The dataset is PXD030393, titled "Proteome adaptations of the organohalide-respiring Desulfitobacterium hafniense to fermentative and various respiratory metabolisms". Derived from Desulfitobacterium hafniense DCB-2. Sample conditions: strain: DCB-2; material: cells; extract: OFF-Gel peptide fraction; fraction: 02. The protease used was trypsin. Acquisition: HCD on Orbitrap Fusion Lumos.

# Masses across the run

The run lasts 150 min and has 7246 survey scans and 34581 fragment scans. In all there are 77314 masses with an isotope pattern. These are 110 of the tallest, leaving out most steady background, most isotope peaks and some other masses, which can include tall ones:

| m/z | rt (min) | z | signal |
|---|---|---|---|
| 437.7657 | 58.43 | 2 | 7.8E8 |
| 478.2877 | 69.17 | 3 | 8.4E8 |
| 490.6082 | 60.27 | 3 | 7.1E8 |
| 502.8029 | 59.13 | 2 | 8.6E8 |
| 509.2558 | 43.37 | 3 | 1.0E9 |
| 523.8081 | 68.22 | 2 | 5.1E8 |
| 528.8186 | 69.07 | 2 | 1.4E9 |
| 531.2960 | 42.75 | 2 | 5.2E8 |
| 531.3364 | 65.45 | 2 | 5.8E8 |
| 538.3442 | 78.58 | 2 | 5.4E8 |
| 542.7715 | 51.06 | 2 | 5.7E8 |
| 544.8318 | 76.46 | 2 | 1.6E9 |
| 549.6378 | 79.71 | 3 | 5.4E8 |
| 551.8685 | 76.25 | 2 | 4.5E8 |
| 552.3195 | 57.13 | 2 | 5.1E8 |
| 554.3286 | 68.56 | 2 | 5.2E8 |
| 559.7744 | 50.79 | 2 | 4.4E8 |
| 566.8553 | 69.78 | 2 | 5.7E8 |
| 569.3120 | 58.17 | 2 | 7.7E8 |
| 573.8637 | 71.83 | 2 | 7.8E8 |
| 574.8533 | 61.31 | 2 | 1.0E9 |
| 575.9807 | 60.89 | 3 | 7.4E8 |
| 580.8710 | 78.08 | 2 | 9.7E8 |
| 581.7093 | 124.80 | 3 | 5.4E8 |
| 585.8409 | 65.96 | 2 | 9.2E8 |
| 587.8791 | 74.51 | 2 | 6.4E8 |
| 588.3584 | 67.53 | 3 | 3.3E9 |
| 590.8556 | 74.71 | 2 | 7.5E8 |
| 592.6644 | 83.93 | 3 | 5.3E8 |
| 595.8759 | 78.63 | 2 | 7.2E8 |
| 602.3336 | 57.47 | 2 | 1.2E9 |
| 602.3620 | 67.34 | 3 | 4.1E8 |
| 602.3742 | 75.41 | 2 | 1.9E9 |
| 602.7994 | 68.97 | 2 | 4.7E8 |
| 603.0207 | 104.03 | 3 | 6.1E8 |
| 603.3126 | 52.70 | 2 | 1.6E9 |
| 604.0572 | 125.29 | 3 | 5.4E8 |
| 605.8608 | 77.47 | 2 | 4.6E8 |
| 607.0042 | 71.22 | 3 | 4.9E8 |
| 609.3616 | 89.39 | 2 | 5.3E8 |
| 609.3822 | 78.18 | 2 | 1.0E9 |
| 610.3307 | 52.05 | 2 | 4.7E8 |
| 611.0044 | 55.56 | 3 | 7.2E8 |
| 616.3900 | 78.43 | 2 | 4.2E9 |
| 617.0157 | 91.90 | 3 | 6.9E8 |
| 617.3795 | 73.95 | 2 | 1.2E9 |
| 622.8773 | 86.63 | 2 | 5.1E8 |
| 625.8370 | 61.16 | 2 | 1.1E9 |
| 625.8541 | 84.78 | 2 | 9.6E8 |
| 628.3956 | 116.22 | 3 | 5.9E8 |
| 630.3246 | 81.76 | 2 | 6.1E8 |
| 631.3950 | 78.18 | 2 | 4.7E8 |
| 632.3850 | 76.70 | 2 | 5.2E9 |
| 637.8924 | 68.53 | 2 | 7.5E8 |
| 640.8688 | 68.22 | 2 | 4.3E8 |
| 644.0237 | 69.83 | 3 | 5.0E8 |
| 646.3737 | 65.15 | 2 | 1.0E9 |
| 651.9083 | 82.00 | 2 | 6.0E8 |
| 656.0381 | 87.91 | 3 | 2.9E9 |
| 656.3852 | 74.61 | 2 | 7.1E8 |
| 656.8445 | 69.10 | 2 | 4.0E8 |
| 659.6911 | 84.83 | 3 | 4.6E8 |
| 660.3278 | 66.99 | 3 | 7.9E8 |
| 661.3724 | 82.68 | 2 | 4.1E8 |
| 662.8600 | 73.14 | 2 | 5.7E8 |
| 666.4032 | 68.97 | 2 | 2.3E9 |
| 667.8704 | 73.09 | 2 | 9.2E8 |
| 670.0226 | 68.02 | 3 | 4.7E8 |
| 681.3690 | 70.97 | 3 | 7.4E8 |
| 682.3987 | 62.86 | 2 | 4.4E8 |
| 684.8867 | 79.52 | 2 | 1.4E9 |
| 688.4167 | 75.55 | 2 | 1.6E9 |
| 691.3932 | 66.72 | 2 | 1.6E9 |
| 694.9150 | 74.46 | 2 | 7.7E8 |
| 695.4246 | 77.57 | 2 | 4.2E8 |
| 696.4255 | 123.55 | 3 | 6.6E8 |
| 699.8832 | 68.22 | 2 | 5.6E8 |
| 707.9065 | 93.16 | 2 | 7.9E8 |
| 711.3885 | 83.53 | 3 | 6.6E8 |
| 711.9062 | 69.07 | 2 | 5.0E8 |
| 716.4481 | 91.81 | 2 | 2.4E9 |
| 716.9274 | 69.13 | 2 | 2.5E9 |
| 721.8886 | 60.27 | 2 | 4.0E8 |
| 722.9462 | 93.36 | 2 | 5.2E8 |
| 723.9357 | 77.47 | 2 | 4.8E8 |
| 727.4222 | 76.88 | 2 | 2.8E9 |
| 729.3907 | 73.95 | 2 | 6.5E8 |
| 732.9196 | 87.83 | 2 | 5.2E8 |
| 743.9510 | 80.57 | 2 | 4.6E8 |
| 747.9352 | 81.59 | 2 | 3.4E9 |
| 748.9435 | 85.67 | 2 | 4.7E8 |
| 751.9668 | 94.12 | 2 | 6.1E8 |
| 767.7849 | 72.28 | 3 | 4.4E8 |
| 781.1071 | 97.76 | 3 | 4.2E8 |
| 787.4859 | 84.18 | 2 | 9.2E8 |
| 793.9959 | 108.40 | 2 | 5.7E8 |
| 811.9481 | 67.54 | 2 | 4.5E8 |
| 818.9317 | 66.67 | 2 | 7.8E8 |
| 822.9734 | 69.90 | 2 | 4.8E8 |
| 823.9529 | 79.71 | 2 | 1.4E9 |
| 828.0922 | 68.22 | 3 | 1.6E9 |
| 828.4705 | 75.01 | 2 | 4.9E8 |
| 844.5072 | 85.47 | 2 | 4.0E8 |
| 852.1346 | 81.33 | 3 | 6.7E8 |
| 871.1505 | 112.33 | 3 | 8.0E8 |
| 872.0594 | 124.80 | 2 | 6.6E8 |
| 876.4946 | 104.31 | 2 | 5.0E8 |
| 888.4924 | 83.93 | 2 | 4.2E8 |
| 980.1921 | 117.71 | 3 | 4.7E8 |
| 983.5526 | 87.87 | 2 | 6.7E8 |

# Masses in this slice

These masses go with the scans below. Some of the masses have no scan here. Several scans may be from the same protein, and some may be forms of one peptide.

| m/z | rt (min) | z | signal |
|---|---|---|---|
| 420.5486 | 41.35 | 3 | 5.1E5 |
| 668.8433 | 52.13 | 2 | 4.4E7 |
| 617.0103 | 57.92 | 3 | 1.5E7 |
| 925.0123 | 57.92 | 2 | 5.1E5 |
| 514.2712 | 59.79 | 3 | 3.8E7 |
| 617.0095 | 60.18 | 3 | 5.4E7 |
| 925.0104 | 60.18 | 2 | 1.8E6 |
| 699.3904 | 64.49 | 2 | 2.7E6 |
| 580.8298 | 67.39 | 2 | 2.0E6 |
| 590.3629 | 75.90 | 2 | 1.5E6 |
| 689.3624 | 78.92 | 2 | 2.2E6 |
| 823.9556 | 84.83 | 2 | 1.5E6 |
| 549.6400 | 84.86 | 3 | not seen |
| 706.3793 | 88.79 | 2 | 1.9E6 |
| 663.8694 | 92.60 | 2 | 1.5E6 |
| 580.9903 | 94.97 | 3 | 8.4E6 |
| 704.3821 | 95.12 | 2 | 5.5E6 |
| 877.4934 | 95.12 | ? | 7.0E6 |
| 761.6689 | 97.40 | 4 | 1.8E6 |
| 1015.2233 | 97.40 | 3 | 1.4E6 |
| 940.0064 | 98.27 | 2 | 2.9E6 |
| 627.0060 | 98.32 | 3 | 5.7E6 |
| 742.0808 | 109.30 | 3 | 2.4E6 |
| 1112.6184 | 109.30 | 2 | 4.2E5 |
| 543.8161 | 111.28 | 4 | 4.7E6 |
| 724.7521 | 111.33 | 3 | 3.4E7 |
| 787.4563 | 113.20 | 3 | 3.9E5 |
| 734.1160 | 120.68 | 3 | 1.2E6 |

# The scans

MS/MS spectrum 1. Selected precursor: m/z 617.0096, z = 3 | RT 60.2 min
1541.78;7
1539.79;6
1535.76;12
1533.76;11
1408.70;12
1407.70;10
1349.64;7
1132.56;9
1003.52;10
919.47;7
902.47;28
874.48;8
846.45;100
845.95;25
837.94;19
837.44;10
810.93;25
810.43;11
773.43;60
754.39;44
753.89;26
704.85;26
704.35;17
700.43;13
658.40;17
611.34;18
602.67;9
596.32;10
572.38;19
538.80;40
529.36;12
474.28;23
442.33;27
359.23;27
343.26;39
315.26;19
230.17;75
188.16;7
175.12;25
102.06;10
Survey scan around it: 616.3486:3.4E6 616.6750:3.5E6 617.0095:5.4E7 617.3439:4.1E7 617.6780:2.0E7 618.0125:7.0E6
Assigned peaks: 175.12 = y1 +R | 359.23 = y4^2 +QGK[TMT6plex] | 474.28 = y6^2 +TE | 538.80 = y7^2 +E | 596.32 = y8^2 +D | 1407.70 = y10 +SE | 704.35 = y10^2 | 753.89 = y11^2 +V | 343.26 = b1 +[TMT6plex]-L | 442.33 = b2 +V | 529.36 = b3 +S | 658.40 = b4 +E | 773.43 = b5 +D | 902.47 = b6 +E | 1003.52 = b7 +T | 1132.56 = b8 +E | 572.38 = y3-17 | 700.43 = y4-17 | 315.26 = a1 | 874.48 = a6 | 611.34 = p-17^3 | 102.06 = E immonium | 230.17 = intact tag | 704.85 = y10^2 isotope | 754.39 = y11^2 isotope | 1408.70 = y10 isotope
Candidates, best first:
1) [TMT6plex]-LVSEDETEQGK[TMT6plex]R	99%

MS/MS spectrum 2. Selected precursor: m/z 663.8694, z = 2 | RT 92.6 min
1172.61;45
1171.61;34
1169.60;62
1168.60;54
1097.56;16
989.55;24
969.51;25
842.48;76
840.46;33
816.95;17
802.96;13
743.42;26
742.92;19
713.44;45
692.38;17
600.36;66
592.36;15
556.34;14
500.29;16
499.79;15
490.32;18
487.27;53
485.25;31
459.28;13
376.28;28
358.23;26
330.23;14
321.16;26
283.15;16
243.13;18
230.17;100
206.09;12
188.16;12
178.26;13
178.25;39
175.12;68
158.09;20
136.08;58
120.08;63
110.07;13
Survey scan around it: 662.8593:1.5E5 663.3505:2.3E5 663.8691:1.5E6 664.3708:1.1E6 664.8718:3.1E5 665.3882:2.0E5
Assigned peaks: 175.12 = y1 +R | 485.25 = y3 +FY | 840.46 = y6 +LLE | 969.51 = y7 +E | 358.23 = b1 +[TMT6plex]-Q | 487.27 = b2 +E | 600.36 = b3 +L | 713.44 = b4 +L | 842.48 = b5 +E | 989.55 = b6 +F | 158.09 = y1-17 | 321.16 = y2-17 | 330.23 = a1 | 459.28 = a2 | 243.13 = internal EL | 120.08 = F immonium | 136.08 = Y immonium | 230.17 = intact tag
Candidates, best first:
1) [TMT6plex]-QELLEFYR	99%

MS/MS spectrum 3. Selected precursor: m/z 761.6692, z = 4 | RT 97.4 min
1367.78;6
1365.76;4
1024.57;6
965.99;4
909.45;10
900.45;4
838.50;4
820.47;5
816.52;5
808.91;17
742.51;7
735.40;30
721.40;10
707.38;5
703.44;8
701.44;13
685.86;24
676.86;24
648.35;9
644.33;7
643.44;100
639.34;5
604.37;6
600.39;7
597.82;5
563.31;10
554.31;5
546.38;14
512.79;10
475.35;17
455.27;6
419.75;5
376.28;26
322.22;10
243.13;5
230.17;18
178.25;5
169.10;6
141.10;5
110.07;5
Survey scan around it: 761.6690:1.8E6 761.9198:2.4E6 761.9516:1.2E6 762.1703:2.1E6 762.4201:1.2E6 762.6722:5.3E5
Assigned peaks: 376.28 = y1 +K[TMT6plex] | 475.35 = y2 +V | 546.38 = y3 +A | 643.44 = y4 +P | 322.22 = y4^2 | 742.51 = y5 +V | 600.39 = b4 | 701.44 = b5 +T | 838.50 = b6 +H | 419.75 = b6^2 | 455.27 = b7^2 +A | 1024.57 = b8 +D | 512.79 = b8^2 | 563.31 = b9^2 +T | 685.86 = b12^2 +STG | 735.40 = b13^2 +V | 808.91 = b14^2 +M[Oxidation] | 909.45 = b16^2 +SN | 965.99 = b17^2 +L | 554.31 = b9-18^2 | 597.82 = b10-18^2 | 648.35 = b11-18^2 | 676.86 = b12-18^2 | 900.45 = b16-18^2 | 141.10 = internal PA-28 | 169.10 = internal PA | 243.13 = internal LE | 110.07 = H immonium | 230.17 = intact tag
Candidates, best first:
1) [TMT6plex]-AVTVTHADTSTGVM[Oxidation]SNLEELVPAVK[TMT6plex]	99%

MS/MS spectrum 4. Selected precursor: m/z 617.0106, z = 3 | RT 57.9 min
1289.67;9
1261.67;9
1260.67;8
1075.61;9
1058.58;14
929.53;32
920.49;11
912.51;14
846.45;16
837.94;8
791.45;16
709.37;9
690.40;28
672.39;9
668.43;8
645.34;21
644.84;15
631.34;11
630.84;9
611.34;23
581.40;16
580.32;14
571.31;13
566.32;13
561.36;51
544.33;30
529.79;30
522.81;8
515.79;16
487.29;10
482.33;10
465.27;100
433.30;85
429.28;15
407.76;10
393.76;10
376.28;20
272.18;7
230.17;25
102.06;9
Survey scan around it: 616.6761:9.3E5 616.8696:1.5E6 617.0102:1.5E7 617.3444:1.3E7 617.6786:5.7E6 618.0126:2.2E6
Assigned peaks: 376.28 = y1 +K[TMT6plex] | 433.30 = y2 +G | 561.36 = y3 +Q | 690.40 = y4 +E | 791.45 = y5 +T | 920.49 = y6 +E | 407.76 = b5^2 | 929.53 = b6 +D | 465.27 = b6^2 | 1058.58 = b7 +E | 529.79 = b7^2 | 580.32 = b8^2 +T | 644.84 = b9^2 +E | 544.33 = y3-17 | 672.39 = y4-18 | 482.33 = b2-17 | 581.40 = b3-17 | 668.43 = b4-17 | 912.51 = b6-17 | 571.31 = b8-18^2 | 611.34 = p-17^3 | 102.06 = E immonium | 230.17 = intact tag | 645.34 = b9^2 isotope
Candidates, best first:
1) [TMT6plex]-RLVSEDETEQGK[TMT6plex]	99%

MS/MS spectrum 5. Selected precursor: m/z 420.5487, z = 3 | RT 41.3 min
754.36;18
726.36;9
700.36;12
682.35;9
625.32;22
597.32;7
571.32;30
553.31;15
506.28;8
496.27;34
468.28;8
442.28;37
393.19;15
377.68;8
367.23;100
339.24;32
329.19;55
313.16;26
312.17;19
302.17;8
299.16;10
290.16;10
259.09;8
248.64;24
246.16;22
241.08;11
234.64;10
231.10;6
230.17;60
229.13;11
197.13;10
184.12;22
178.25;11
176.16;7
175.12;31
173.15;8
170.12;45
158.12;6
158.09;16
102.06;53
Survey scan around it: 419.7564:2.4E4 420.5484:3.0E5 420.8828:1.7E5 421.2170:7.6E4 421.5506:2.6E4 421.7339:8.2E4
Assigned peaks: 175.12 = y1 +R | 246.16 = y2 +A | 393.19 = y3 +M[Oxidation] | 506.28 = y4 +I | 367.23 = b1 +[TMT6plex]-H | 184.12 = b1^2 | 496.27 = b2 +Q[Deamidated] | 248.64 = b2^2 | 625.32 = b3 +E | 313.16 = b3^2 | 754.36 = b4 +E | 377.68 = b4^2 | 158.09 = y1-17 | 229.13 = y2-17 | 329.19 = y3-64 | 442.28 = y4-64 | 571.32 = y5-64 | 700.36 = y6-64 | 339.24 = a1 | 468.28 = a2 | 597.32 = a3 | 726.36 = a4 | 231.10 = internal Q[Deamidated]E-28 | 241.08 = internal Q[Deamidated]E-18 | 259.09 = internal Q[Deamidated]E | 102.06 = E immonium | 230.17 = intact tag
Candidates, best first:
1) [TMT6plex]-HQ[Deamidated]EEIM[Oxidation]AR	99%

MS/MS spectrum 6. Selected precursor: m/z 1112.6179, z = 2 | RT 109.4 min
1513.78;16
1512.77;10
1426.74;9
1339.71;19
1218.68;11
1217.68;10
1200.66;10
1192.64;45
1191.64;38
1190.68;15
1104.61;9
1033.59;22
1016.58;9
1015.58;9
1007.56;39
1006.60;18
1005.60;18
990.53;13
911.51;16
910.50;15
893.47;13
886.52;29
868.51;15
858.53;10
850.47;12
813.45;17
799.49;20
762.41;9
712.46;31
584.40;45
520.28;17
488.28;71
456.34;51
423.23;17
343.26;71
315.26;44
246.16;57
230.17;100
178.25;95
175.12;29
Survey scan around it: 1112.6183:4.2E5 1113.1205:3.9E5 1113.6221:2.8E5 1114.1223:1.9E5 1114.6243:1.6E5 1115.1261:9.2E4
Assigned peaks: 175.12 = y1 +R | 246.16 = y2 +A | 488.28 = y4 +LE | 813.45 = y7 +PLD | 910.50 = y8 +P | 1007.56 = y9 +P | 1191.64 = y11 +PS | 1512.77 = y14 +SSF | 343.26 = b1 +[TMT6plex]-L | 456.34 = b2 +L | 584.40 = b3 +Q | 712.46 = b4 +Q | 799.49 = b5 +S | 886.52 = b6 +S | 1033.59 = b7 +F | 1217.68 = b9 +PS | 893.47 = y8-17 | 990.53 = y9-17 | 868.51 = b6-18 | 1015.58 = b7-18 | 1200.66 = b9-17 | 315.26 = a1 | 858.53 = a6 | 1005.60 = a7 | 423.23 = internal PPLD | 520.28 = internal PPPLD | 230.17 = intact tag | 911.51 = y8 isotope | 1006.60 = a7 isotope | 1016.58 = b7-18 isotope | 1192.64 = y11 isotope | 1218.68 = b9 isotope | 1513.78 = y14 isotope
Candidates, best first:
1) [TMT6plex]-LLQQSSFPSPPPLDLEAR	99%

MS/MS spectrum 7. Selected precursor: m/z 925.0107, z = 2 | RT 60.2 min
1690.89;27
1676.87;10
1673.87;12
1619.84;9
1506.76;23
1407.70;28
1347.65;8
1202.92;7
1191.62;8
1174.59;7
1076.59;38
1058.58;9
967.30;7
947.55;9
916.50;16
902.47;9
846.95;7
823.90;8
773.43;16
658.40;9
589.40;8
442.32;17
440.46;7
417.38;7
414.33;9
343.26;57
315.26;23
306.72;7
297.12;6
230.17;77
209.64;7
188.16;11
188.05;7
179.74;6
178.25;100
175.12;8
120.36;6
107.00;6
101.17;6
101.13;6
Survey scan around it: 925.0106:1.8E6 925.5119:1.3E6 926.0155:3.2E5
The same neutral mass as scan 1, in a different charge state and at about the same time. Shared peaks include scan 1's b1, b2, b4, b5, b6, y1 and y10.
Assigned peaks: 175.12 = y1 +R | 589.40 = y3 +GK[TMT6plex] | 947.55 = y6 +TEQ | 1076.59 = y7 +E | 1191.62 = y8 +D | 1407.70 = y10 +SE | 1506.76 = y11 +V | 343.26 = b1 +[TMT6plex]-L | 442.32 = b2 +V | 658.40 = b4 +SE | 773.43 = b5 +D | 902.47 = b6 +E | 1058.58 = y7-18 | 1174.59 = y8-17 | 315.26 = a1 | 414.33 = a2 | 916.50 = p-17^2 | 230.17 = intact tag
Candidates, best first:
1) [TMT6plex]-LVSEDETEQGK[TMT6plex]R	99%

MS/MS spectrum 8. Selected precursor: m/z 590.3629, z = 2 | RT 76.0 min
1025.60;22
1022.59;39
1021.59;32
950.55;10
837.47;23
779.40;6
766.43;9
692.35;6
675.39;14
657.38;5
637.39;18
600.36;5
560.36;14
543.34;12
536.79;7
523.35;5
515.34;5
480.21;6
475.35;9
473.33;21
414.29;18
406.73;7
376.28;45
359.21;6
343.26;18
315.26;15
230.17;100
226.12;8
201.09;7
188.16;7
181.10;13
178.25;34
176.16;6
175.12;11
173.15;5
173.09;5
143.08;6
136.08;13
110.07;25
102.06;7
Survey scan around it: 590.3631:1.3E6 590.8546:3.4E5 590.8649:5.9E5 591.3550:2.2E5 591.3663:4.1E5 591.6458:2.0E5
Assigned peaks: 376.28 = y1 +K[TMT6plex] | 523.35 = y2 +F | 637.39 = y4 +GG | 766.43 = y5 +E | 837.47 = y6 +A | 343.26 = b1 +[TMT6plex]-L | 414.29 = b2 +A | 543.34 = b3 +E | 600.36 = b4 +G | 657.38 = b5 +G | 315.26 = a1 | 515.34 = a3 | 102.06 = E immonium | 230.17 = intact tag
Candidates, best first:
1) [TMT6plex]-LAEGGFK[TMT6plex]	99%

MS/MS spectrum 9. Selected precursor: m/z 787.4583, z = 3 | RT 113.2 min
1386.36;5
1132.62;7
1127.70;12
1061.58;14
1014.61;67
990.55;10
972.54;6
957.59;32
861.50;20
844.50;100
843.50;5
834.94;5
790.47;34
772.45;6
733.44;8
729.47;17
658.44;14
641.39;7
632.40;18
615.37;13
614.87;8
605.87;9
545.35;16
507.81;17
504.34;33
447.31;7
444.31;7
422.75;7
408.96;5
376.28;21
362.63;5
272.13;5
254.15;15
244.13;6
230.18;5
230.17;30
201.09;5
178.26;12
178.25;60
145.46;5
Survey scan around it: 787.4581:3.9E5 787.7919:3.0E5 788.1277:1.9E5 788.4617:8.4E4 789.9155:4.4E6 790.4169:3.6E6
Assigned peaks: 376.28 = y1 +K[TMT6plex] | 447.31 = y2 +A | 504.34 = y3 +G | 632.40 = y4 +Q | 733.44 = y5 +T | 790.47 = y6 +G | 861.50 = y7 +A | 990.55 = y8 +E | 1061.58 = y9 +A | 1132.62 = y10 +A | 444.31 = b2 +[TMT6plex]-TL | 545.35 = b3 +T | 658.44 = b4 +L | 729.47 = b5 +A | 844.50 = b6 +D | 957.59 = b7 +L | 1014.61 = b8 +G | 1127.70 = b9 +L | 615.37 = y4-17 | 772.45 = y6-18 | 843.50 = y7-18 | 972.54 = y8-18 | 201.09 = internal AE | 244.13 = internal TAA | 272.13 = internal AAE | 230.17 = intact tag
Candidates, best first:
1) [TMT6plex]-TLTLADLGLTAAEAGTQGAK[TMT6plex]	99%

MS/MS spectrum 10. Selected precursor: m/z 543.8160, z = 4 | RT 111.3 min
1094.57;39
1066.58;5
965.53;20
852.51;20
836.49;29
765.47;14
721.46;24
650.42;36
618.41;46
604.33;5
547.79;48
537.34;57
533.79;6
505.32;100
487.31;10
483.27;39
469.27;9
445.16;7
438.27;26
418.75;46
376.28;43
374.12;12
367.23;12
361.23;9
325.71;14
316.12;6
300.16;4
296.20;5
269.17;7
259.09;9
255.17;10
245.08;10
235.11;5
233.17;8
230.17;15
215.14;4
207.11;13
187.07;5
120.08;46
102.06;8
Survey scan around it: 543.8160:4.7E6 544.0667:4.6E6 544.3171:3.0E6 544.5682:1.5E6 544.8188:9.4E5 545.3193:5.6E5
Assigned peaks: 376.28 = y1 +K[TMT6plex] | 505.32 = y2 +E | 618.41 = y3 +I | 765.47 = y4 +F | 852.51 = y5 +S | 367.23 = b1 +[TMT6plex]-H | 438.27 = b2 +A | 537.34 = b3 +V | 269.17 = b3^2 | 650.42 = b4 +I | 325.71 = b4^2 | 721.46 = b5 +A | 361.23 = b5^2 | 836.49 = b6 +D | 418.75 = b6^2 | 965.53 = b7 +E | 483.27 = b7^2 | 1094.57 = b8 +E | 547.79 = b8^2 | 604.33 = b9^2 +L | 487.31 = y2-18 | 1066.58 = a8 | 187.07 = internal AD | 207.11 = internal SF-28 | 235.11 = internal SF | 245.08 = internal DE | 259.09 = internal EE | 300.16 = internal IAD | 316.12 = internal ADE | 374.12 = internal DEE | 445.16 = internal ADEE | 102.06 = E immonium | 120.08 = F immonium | 230.17 = intact tag
Candidates, best first:
1) [TMT6plex]-HAVIADEELLSFIEK[TMT6plex]	99%

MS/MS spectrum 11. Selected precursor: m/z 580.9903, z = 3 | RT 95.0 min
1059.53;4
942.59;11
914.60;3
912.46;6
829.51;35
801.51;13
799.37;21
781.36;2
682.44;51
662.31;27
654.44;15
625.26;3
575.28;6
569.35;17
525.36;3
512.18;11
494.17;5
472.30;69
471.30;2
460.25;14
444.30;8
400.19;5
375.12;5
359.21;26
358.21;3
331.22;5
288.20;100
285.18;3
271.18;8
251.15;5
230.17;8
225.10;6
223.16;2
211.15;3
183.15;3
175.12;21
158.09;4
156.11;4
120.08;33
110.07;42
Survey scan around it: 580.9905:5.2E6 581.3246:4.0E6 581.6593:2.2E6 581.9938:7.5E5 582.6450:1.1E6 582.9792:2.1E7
Assigned peaks: 175.12 = y1 +R | 288.20 = y2 +I | 460.25 = y4 +GD | 575.28 = y5 +D | 662.31 = y6 +S | 799.37 = y7 +H | 400.19 = y7^2 | 912.46 = y8 +L | 1059.53 = y9 +F | 359.21 = b1 +[TMT6plex]-E | 472.30 = b2 +L | 569.35 = b3 +P | 682.44 = b4 +I | 829.51 = b5 +F | 942.59 = b6 +L | 158.09 = y1-17 | 271.18 = y2-17 | 781.36 = y7-18 | 331.22 = a1 | 444.30 = a2 | 654.44 = a4 | 801.51 = a5 | 914.60 = a6 | 183.15 = internal LP-28 | 211.15 = internal LP | 223.16 = internal LH-28 | 225.10 = internal HS | 251.15 = internal LH | 358.21 = internal PIF | 375.12 = internal SDGD | 471.30 = internal LPIF | 110.07 = H immonium | 120.08 = F immonium | 230.17 = intact tag
Candidates, best first:
1) [TMT6plex]-ELPIFLHSDGDIR	99%

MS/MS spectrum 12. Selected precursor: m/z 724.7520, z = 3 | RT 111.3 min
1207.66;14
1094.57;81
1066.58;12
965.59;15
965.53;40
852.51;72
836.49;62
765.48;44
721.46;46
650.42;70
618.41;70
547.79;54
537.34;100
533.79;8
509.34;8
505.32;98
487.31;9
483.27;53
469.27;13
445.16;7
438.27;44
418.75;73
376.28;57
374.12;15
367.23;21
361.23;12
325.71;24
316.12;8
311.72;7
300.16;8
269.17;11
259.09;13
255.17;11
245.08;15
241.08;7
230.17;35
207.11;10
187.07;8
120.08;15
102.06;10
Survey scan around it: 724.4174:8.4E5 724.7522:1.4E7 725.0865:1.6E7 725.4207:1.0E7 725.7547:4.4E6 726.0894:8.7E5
Same neutral mass as scan 10, at another charge and at about the same time. The peaks in common include scan 10's b7^2, b8, b8^2, y1, y2, y3, y4 and y5.
Assigned peaks: 376.28 = y1 +K[TMT6plex] | 505.32 = y2 +E | 618.41 = y3 +I | 765.48 = y4 +F | 852.51 = y5 +S | 965.59 = y6 +L | 367.23 = b1 +[TMT6plex]-H | 438.27 = b2 +A | 537.34 = b3 +V | 269.17 = b3^2 | 650.42 = b4 +I | 325.71 = b4^2 | 721.46 = b5 +A | 361.23 = b5^2 | 836.49 = b6 +D | 418.75 = b6^2 | 965.53 = b7 +E | 483.27 = b7^2 | 1094.57 = b8 +E | 547.79 = b8^2 | 1207.66 = b9 +L | 487.31 = y2-18 | 509.34 = a3 | 1066.58 = a8 | 187.07 = internal AD | 241.08 = internal EE-18 | 245.08 = internal DE | 259.09 = internal EE | 300.16 = internal IAD | 316.12 = internal ADE | 374.12 = internal DEE | 445.16 = internal ADEE | 102.06 = E immonium | 120.08 = F immonium | 230.17 = intact tag
Candidates, best first:
1) [TMT6plex]-HAVIADEELLSFIEK[TMT6plex]	99%

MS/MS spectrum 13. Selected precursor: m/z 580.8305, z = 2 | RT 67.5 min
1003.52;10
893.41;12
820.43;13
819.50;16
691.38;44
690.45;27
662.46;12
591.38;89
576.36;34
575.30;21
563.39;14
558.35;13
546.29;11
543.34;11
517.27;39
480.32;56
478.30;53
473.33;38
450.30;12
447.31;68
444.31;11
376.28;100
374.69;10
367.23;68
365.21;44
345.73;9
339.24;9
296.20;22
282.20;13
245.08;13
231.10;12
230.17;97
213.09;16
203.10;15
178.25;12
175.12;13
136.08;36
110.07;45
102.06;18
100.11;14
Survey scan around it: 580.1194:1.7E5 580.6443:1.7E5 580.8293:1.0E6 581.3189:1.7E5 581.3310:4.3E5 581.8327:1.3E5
Assigned peaks: 175.12 = y1 +R | 543.34 = b3 +[TMT6plex]-AEL | 102.06 = E immonium | 230.17 = intact tag
Candidates, best first:
1) [TMT6plex]-AELLENSR	90%

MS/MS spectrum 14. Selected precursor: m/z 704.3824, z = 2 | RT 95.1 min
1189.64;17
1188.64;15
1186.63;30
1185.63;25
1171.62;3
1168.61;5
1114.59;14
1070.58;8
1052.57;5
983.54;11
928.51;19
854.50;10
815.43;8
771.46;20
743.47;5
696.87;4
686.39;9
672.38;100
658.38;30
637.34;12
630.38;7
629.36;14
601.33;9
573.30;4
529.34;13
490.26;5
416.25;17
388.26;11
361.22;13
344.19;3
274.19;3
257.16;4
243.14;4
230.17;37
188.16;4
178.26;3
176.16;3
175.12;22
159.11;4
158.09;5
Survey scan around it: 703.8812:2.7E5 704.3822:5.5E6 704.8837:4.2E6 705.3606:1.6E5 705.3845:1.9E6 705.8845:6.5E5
Assigned peaks: 175.12 = y1 +R | 274.19 = y2 +V | 361.22 = y3 +S | 490.26 = y4 +E | 416.25 = b1 +[TMT6plex]-W | 529.34 = b2 +L | 658.38 = b3 +E | 771.46 = b4 +L | 158.09 = y1-17 | 257.16 = y2-17 | 344.19 = y3-17 | 573.30 = y5-64 | 686.39 = y6-64 | 815.43 = y7-64 | 928.51 = y8-64 | 854.50 = b5-64 | 983.54 = b6-64 | 1070.58 = b7-64 | 388.26 = a1 | 630.38 = a3 | 743.47 = a4 | 672.38 = p-64^2 | 230.17 = intact tag
Candidates, best first:
1) [TMT6plex]-WLELM[Oxidation]ESVR	99%

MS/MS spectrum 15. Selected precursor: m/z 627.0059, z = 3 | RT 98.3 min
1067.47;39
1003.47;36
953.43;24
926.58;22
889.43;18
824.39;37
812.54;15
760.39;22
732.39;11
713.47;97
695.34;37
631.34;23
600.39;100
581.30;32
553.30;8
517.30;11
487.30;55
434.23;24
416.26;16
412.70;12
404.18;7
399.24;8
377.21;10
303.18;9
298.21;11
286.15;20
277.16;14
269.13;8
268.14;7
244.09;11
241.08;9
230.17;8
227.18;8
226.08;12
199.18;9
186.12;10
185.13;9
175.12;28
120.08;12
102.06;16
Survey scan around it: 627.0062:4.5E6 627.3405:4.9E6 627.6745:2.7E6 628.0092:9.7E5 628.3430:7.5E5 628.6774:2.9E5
Assigned peaks: 175.12 = y1 +R | 303.18 = y2 +Q | 416.26 = y3 +L | 487.30 = y4 +A | 600.39 = y5 +I | 713.47 = y6 +I | 812.54 = y7 +V | 926.58 = y8 +N | 377.21 = b1 +[TMT6plex]-M[Oxidation] | 434.23 = b2 +G | 581.30 = b3 +F | 695.34 = b4 +N | 824.39 = b5 +E | 953.43 = b6 +E | 1067.47 = b7 +N | 286.15 = y2-17 | 399.24 = y3-17 | 517.30 = b3-64 | 631.34 = b4-64 | 760.39 = b5-64 | 889.43 = b6-64 | 1003.47 = b7-64 | 553.30 = a3 | 185.13 = internal IA | 199.18 = internal II-28 | 226.08 = internal NE-18 | 227.18 = internal II | 244.09 = internal NE | 298.21 = internal IIA | 102.06 = E immonium | 120.08 = F immonium | 230.17 = intact tag
Candidates, best first:
1) [TMT6plex]-M[Oxidation]GFNEENVIIALQR	99%

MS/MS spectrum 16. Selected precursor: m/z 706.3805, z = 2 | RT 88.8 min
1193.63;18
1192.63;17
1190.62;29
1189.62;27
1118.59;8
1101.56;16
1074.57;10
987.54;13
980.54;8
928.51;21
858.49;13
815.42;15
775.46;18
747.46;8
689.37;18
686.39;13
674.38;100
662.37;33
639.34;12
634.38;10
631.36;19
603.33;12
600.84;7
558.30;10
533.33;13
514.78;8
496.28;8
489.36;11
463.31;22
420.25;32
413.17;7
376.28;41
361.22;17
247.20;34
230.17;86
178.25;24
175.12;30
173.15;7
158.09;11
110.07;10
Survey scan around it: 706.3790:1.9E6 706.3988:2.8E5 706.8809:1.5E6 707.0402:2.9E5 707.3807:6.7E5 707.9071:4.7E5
Relative to scan 14, the neutral mass is about 4.00 Da heavier. Shared peaks include scan 14's y1 and y3. Moved by the same mass: scan 14's b1 to 420.25, b2 to 533.33, b3 to 662.37, b4 to 775.46.
Assigned peaks: 175.12 = y1 +R | 361.22 = y3 +SV | 420.25 = b1 +[TMT6plex]-W[Trp->Kynurenin] | 533.33 = b2 +L | 662.37 = b3 +E | 775.46 = b4 +L | 158.09 = y1-17 | 686.39 = y6-64 | 815.42 = y7-64 | 928.51 = y8-64 | 858.49 = b5-64 | 987.54 = b6-64 | 1074.57 = b7-64 | 634.38 = a3 | 747.46 = a4 | 674.38 = p-64^2 | 230.17 = intact tag
Candidates, best first:
1) [TMT6plex]-W[Trp->Kynurenin]LELM[Oxidation]ESVR	90%

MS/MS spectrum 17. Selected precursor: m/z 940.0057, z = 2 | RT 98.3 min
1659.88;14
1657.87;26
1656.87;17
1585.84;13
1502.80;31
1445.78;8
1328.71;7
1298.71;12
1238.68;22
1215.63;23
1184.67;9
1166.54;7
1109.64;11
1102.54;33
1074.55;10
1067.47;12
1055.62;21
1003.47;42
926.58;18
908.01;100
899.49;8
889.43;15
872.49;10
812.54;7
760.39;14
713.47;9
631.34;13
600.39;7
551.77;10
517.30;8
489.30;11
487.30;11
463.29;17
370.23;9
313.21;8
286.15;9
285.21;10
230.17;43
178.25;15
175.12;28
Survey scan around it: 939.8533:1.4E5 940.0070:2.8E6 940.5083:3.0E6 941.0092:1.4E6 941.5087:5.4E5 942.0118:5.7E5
Same neutral mass as scan 15, at another charge and at about the same time. The peaks in common include scan 15's b7, y1, y4, y5, y6, y7 and y8.
Assigned peaks: 175.12 = y1 +R | 487.30 = y4 +ALQ | 600.39 = y5 +I | 713.47 = y6 +I | 812.54 = y7 +V | 926.58 = y8 +N | 1055.62 = y9 +E | 1184.67 = y10 +E | 1298.71 = y11 +N | 1445.78 = y12 +F | 1502.80 = y13 +G | 1067.47 = b7 | 1166.54 = b8 +V | 286.15 = y2-17 | 370.23 = b2-64 | 517.30 = b3-64 | 631.34 = b4-64 | 760.39 = b5-64 | 889.43 = b6-64 | 1003.47 = b7-64 | 1102.54 = b8-64 | 1215.63 = b9-64 | 1328.71 = b10-64 | 908.01 = p-64^2 | 230.17 = intact tag
Candidates, best first:
1) [TMT6plex]-M[Oxidation]GFNEENVIIALQR	99%

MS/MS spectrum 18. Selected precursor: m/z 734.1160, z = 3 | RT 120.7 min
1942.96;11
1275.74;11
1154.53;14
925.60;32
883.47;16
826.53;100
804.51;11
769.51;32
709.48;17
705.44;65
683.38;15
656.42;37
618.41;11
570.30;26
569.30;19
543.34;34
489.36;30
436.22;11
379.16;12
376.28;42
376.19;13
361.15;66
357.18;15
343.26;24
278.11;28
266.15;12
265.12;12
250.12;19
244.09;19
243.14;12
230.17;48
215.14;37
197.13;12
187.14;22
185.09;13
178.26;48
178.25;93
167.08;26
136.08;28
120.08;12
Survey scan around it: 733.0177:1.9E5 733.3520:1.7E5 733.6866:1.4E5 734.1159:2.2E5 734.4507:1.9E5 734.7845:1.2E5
Assigned peaks: 376.28 = y1 +K[TMT6plex] | 489.36 = y2 +L | 618.41 = y3 +E | 705.44 = y4 +S | 804.51 = y5 +V | 1275.74 = y10 | 343.26 = b1 +[TMT6plex]-L | 543.34 = b3 +AE | 656.42 = b4 +L | 769.51 = b5 +L | 826.53 = b6 +G | 925.60 = b7 +V | 230.17 = intact tag
Candidates, best first:
1) [TMT6plex]-LAELLGVPSVSTVSELK[TMT6plex]	99%

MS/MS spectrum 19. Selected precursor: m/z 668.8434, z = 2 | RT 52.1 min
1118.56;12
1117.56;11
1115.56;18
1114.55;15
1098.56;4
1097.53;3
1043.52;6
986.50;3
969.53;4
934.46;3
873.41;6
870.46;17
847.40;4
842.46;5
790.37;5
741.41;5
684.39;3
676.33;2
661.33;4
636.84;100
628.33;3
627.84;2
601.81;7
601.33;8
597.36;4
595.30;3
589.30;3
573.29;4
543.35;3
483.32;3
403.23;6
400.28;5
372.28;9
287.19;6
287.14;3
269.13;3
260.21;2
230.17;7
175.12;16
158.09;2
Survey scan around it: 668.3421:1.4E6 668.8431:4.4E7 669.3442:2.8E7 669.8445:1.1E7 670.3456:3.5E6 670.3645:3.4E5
Assigned peaks: 175.12 = y1 +R | 403.23 = y3 +VE | 589.30 = y5 +GE | 676.33 = y6 +S | 790.37 = y7 +N | 287.19 = b1 +[TMT6plex]-G | 400.28 = b2 +L | 934.46 = b7 | 158.09 = y1-17 | 287.14 = y2-17 | 873.41 = y8-64 | 986.50 = y9-64 | 483.32 = b3-64 | 597.36 = b4-64 | 684.39 = b5-64 | 741.41 = b6-64 | 870.46 = b7-64 | 969.53 = b8-64 | 1098.56 = b9-64 | 372.28 = a2 | 636.84 = p-64^2 | 230.17 = intact tag
Candidates, best first:
1) [TMT6plex]-GLM[Oxidation]NSGEVER	99%

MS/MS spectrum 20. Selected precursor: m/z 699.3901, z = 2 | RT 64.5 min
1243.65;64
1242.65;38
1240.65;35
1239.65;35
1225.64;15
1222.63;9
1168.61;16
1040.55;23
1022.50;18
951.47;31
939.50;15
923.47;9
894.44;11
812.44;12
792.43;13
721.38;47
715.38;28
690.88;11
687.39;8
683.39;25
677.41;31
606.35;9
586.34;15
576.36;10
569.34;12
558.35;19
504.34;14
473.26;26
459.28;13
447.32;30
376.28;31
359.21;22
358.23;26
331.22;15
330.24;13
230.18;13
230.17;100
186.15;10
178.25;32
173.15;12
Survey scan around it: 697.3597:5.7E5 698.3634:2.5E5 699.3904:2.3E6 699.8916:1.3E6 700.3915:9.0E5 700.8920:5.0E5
Assigned peaks: 376.28 = y1 +K[TMT6plex] | 447.32 = y2 +A | 576.36 = y3 +E | 677.41 = y4 +T | 792.43 = y5 +D | 939.50 = y6 +F | 1040.55 = y7 +T | 358.23 = b1 +[TMT6plex]-Q | 459.28 = b2 +T | 606.35 = b3 +F | 721.38 = b4 +D | 951.47 = b6 +TE | 1022.50 = b7 +A | 558.35 = y3-18 | 330.24 = a1 | 923.47 = a6 | 690.88 = p-17^2 | 230.17 = intact tag
Candidates, best first:
1) [TMT6plex]-QTFDTEAK[TMT6plex]	99%

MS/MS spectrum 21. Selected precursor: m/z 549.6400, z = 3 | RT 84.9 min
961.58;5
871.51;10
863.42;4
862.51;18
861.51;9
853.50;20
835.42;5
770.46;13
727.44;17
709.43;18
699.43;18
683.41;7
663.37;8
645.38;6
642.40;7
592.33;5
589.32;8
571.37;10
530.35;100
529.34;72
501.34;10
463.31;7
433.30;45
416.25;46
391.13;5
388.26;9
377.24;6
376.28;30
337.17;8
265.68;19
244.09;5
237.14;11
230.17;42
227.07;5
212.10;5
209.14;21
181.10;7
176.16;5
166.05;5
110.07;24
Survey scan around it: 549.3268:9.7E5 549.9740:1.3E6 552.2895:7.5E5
Assigned peaks: 376.28 = y1 +K[TMT6plex] | 433.30 = y2 +G | 530.35 = y3 +P | 265.68 = y3^2 | 645.38 = y4 +D | 416.25 = b1 +[TMT6plex]-W | 529.34 = b2 +L | 727.44 = b4 +PT | 709.43 = b4-18 | 388.26 = a1 | 501.34 = a2 | 244.09 = internal QD | 391.13 = internal M[Oxidation]QD | 230.17 = intact tag
Candidates, best first:
1) [TMT6plex]-WLPTM[Oxidation]QDPGK[TMT6plex]	99%

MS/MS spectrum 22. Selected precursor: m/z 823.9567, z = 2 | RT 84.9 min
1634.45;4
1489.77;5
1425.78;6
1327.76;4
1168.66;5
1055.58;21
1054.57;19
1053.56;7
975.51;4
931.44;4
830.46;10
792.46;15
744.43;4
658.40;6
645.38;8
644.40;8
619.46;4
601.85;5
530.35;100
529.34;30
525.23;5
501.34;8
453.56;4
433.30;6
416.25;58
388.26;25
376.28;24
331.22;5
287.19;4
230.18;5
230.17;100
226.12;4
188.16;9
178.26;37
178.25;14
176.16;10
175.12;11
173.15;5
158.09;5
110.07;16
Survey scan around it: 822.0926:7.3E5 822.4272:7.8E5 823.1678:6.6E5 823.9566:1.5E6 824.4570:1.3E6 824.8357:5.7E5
The same neutral mass as scan 21, at another charge and at about the same time. Shared peaks include that scan's b1, b2, y1, y2, y3 and y4.
Assigned peaks: 376.28 = y1 +K[TMT6plex] | 433.30 = y2 +G | 530.35 = y3 +P | 645.38 = y4 +D | 416.25 = b1 +[TMT6plex]-W | 529.34 = b2 +L | 1054.57 = y8-64 | 1053.56 = b7-64 | 388.26 = a1 | 501.34 = a2 | 230.17 = intact tag | 1055.58 = y8-64 isotope
Candidates, best first:
1) [TMT6plex]-WLPTM[Oxidation]QDPGK[TMT6plex]	99%

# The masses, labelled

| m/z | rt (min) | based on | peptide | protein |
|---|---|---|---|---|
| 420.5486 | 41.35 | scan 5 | [TMT6plex]-HQ[Deamidated]EEIM[Oxidation]AR | aroB |
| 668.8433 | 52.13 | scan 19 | [TMT6plex]-GLM[Oxidation]NSGEVER | aroB |
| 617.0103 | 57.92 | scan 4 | [TMT6plex]-RLVSEDETEQGK[TMT6plex] | aroB |
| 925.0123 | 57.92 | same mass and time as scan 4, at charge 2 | [TMT6plex]-RLVSEDETEQGK[TMT6plex] | aroB |
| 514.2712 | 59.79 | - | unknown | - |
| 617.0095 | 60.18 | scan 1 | [TMT6plex]-LVSEDETEQGK[TMT6plex]R | aroB |
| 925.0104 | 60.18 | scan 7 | [TMT6plex]-LVSEDETEQGK[TMT6plex]R | aroB |
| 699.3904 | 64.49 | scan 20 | [TMT6plex]-QTFDTEAK[TMT6plex] | Electron transfer flavoprotein subunit beta (B8FWN8) |
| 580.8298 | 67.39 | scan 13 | [TMT6plex]-AELLENSR | Transcriptional regulator, CdaR (B8FWS7) |
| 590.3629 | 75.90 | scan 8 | [TMT6plex]-LAEGGFK[TMT6plex] | Alanine--glyoxylate transaminase (B8G0A9) |
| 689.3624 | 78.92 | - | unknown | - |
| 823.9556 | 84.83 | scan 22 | [TMT6plex]-WLPTM[Oxidation]QDPGK[TMT6plex] | Alanine--glyoxylate transaminase (B8G0A9) |
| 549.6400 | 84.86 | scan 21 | [TMT6plex]-WLPTM[Oxidation]QDPGK[TMT6plex] | Alanine--glyoxylate transaminase (B8G0A9) |
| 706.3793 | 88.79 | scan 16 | [TMT6plex]-W[Trp->Kynurenin]LELM[Oxidation]ESVR | Carbonic anhydrase (B8FW74) |
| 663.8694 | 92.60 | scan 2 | [TMT6plex]-QELLEFYR | Transcriptional regulator, CdaR (B8FWS7) |
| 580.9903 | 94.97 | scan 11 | [TMT6plex]-ELPIFLHSDGDIR | Uroporphyrinogen-III decarboxylase-like protein (B8FZX4) |
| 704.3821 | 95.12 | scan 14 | [TMT6plex]-WLELM[Oxidation]ESVR | Carbonic anhydrase (B8FW74) |
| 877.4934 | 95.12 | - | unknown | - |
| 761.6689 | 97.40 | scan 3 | [TMT6plex]-AVTVTHADTSTGVM[Oxidation]SNLEELVPAVK[TMT6plex] | Alanine--glyoxylate transaminase (B8G0A9) |
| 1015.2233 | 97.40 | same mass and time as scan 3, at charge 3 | [TMT6plex]-AVTVTHADTSTGVM[Oxidation]SNLEELVPAVK[TMT6plex] | Alanine--glyoxylate transaminase (B8G0A9) |
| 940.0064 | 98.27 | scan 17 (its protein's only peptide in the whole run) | [TMT6plex]-M[Oxidation]GFNEENVIIALQR | GCN5-related N-acetyltransferase (B8G1H7) (rests on one peptide) |
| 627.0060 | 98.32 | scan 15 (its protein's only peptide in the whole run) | [TMT6plex]-M[Oxidation]GFNEENVIIALQR | GCN5-related N-acetyltransferase (B8G1H7) (rests on one peptide) |
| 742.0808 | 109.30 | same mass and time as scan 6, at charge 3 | [TMT6plex]-LLQQSSFPSPPPLDLEAR | Uroporphyrinogen-III decarboxylase-like protein (B8FZX4) |
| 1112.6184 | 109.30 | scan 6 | [TMT6plex]-LLQQSSFPSPPPLDLEAR | Uroporphyrinogen-III decarboxylase-like protein (B8FZX4) |
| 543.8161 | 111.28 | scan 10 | [TMT6plex]-HAVIADEELLSFIEK[TMT6plex] | aroB |
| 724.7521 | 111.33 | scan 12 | [TMT6plex]-HAVIADEELLSFIEK[TMT6plex] | aroB |
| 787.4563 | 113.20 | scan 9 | [TMT6plex]-TLTLADLGLTAAEAGTQGAK[TMT6plex] | Electron transfer flavoprotein subunit beta (B8FWN8) |
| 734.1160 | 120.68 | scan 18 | [TMT6plex]-LAELLGVPSVSTVSELK[TMT6plex] | Electron transfer flavoprotein subunit beta (B8FWN8) |

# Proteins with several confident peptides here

- Scans 1, 4, 5, 7, 10, 12 and 19: 5 peptides of 3-dehydroquinate synthase (aroB, B8FQ90). These scans cover residues 188-210, 228-240 and 283-292 of its 360 residues.
- Scans 2 and 13: 2 peptides of Transcriptional regulator, CdaR (Dhaf_4574, B8FWS7). These scans cover residues 133-140 and 316-323 of its 407 residues.
- Scans 3, 8, 21 and 22: 3 peptides of Alanine--glyoxylate transaminase (Dhaf_4850, B8G0A9). These scans cover residues 124-155 and 233-242 of its 390 residues.
- Scans 6 and 11: 2 peptides of Uroporphyrinogen-III decarboxylase-like protein (Dhaf_1138, B8FZX4). These scans cover residues 34-51 and 193-205 of its 301 residues.
- Scans 9, 18 and 20: 3 peptides of Electron transfer flavoprotein subunit beta (Dhaf_4535, B8FWN8). These scans cover residues 9-16, 131-147 and 201-220 of its 260 residues.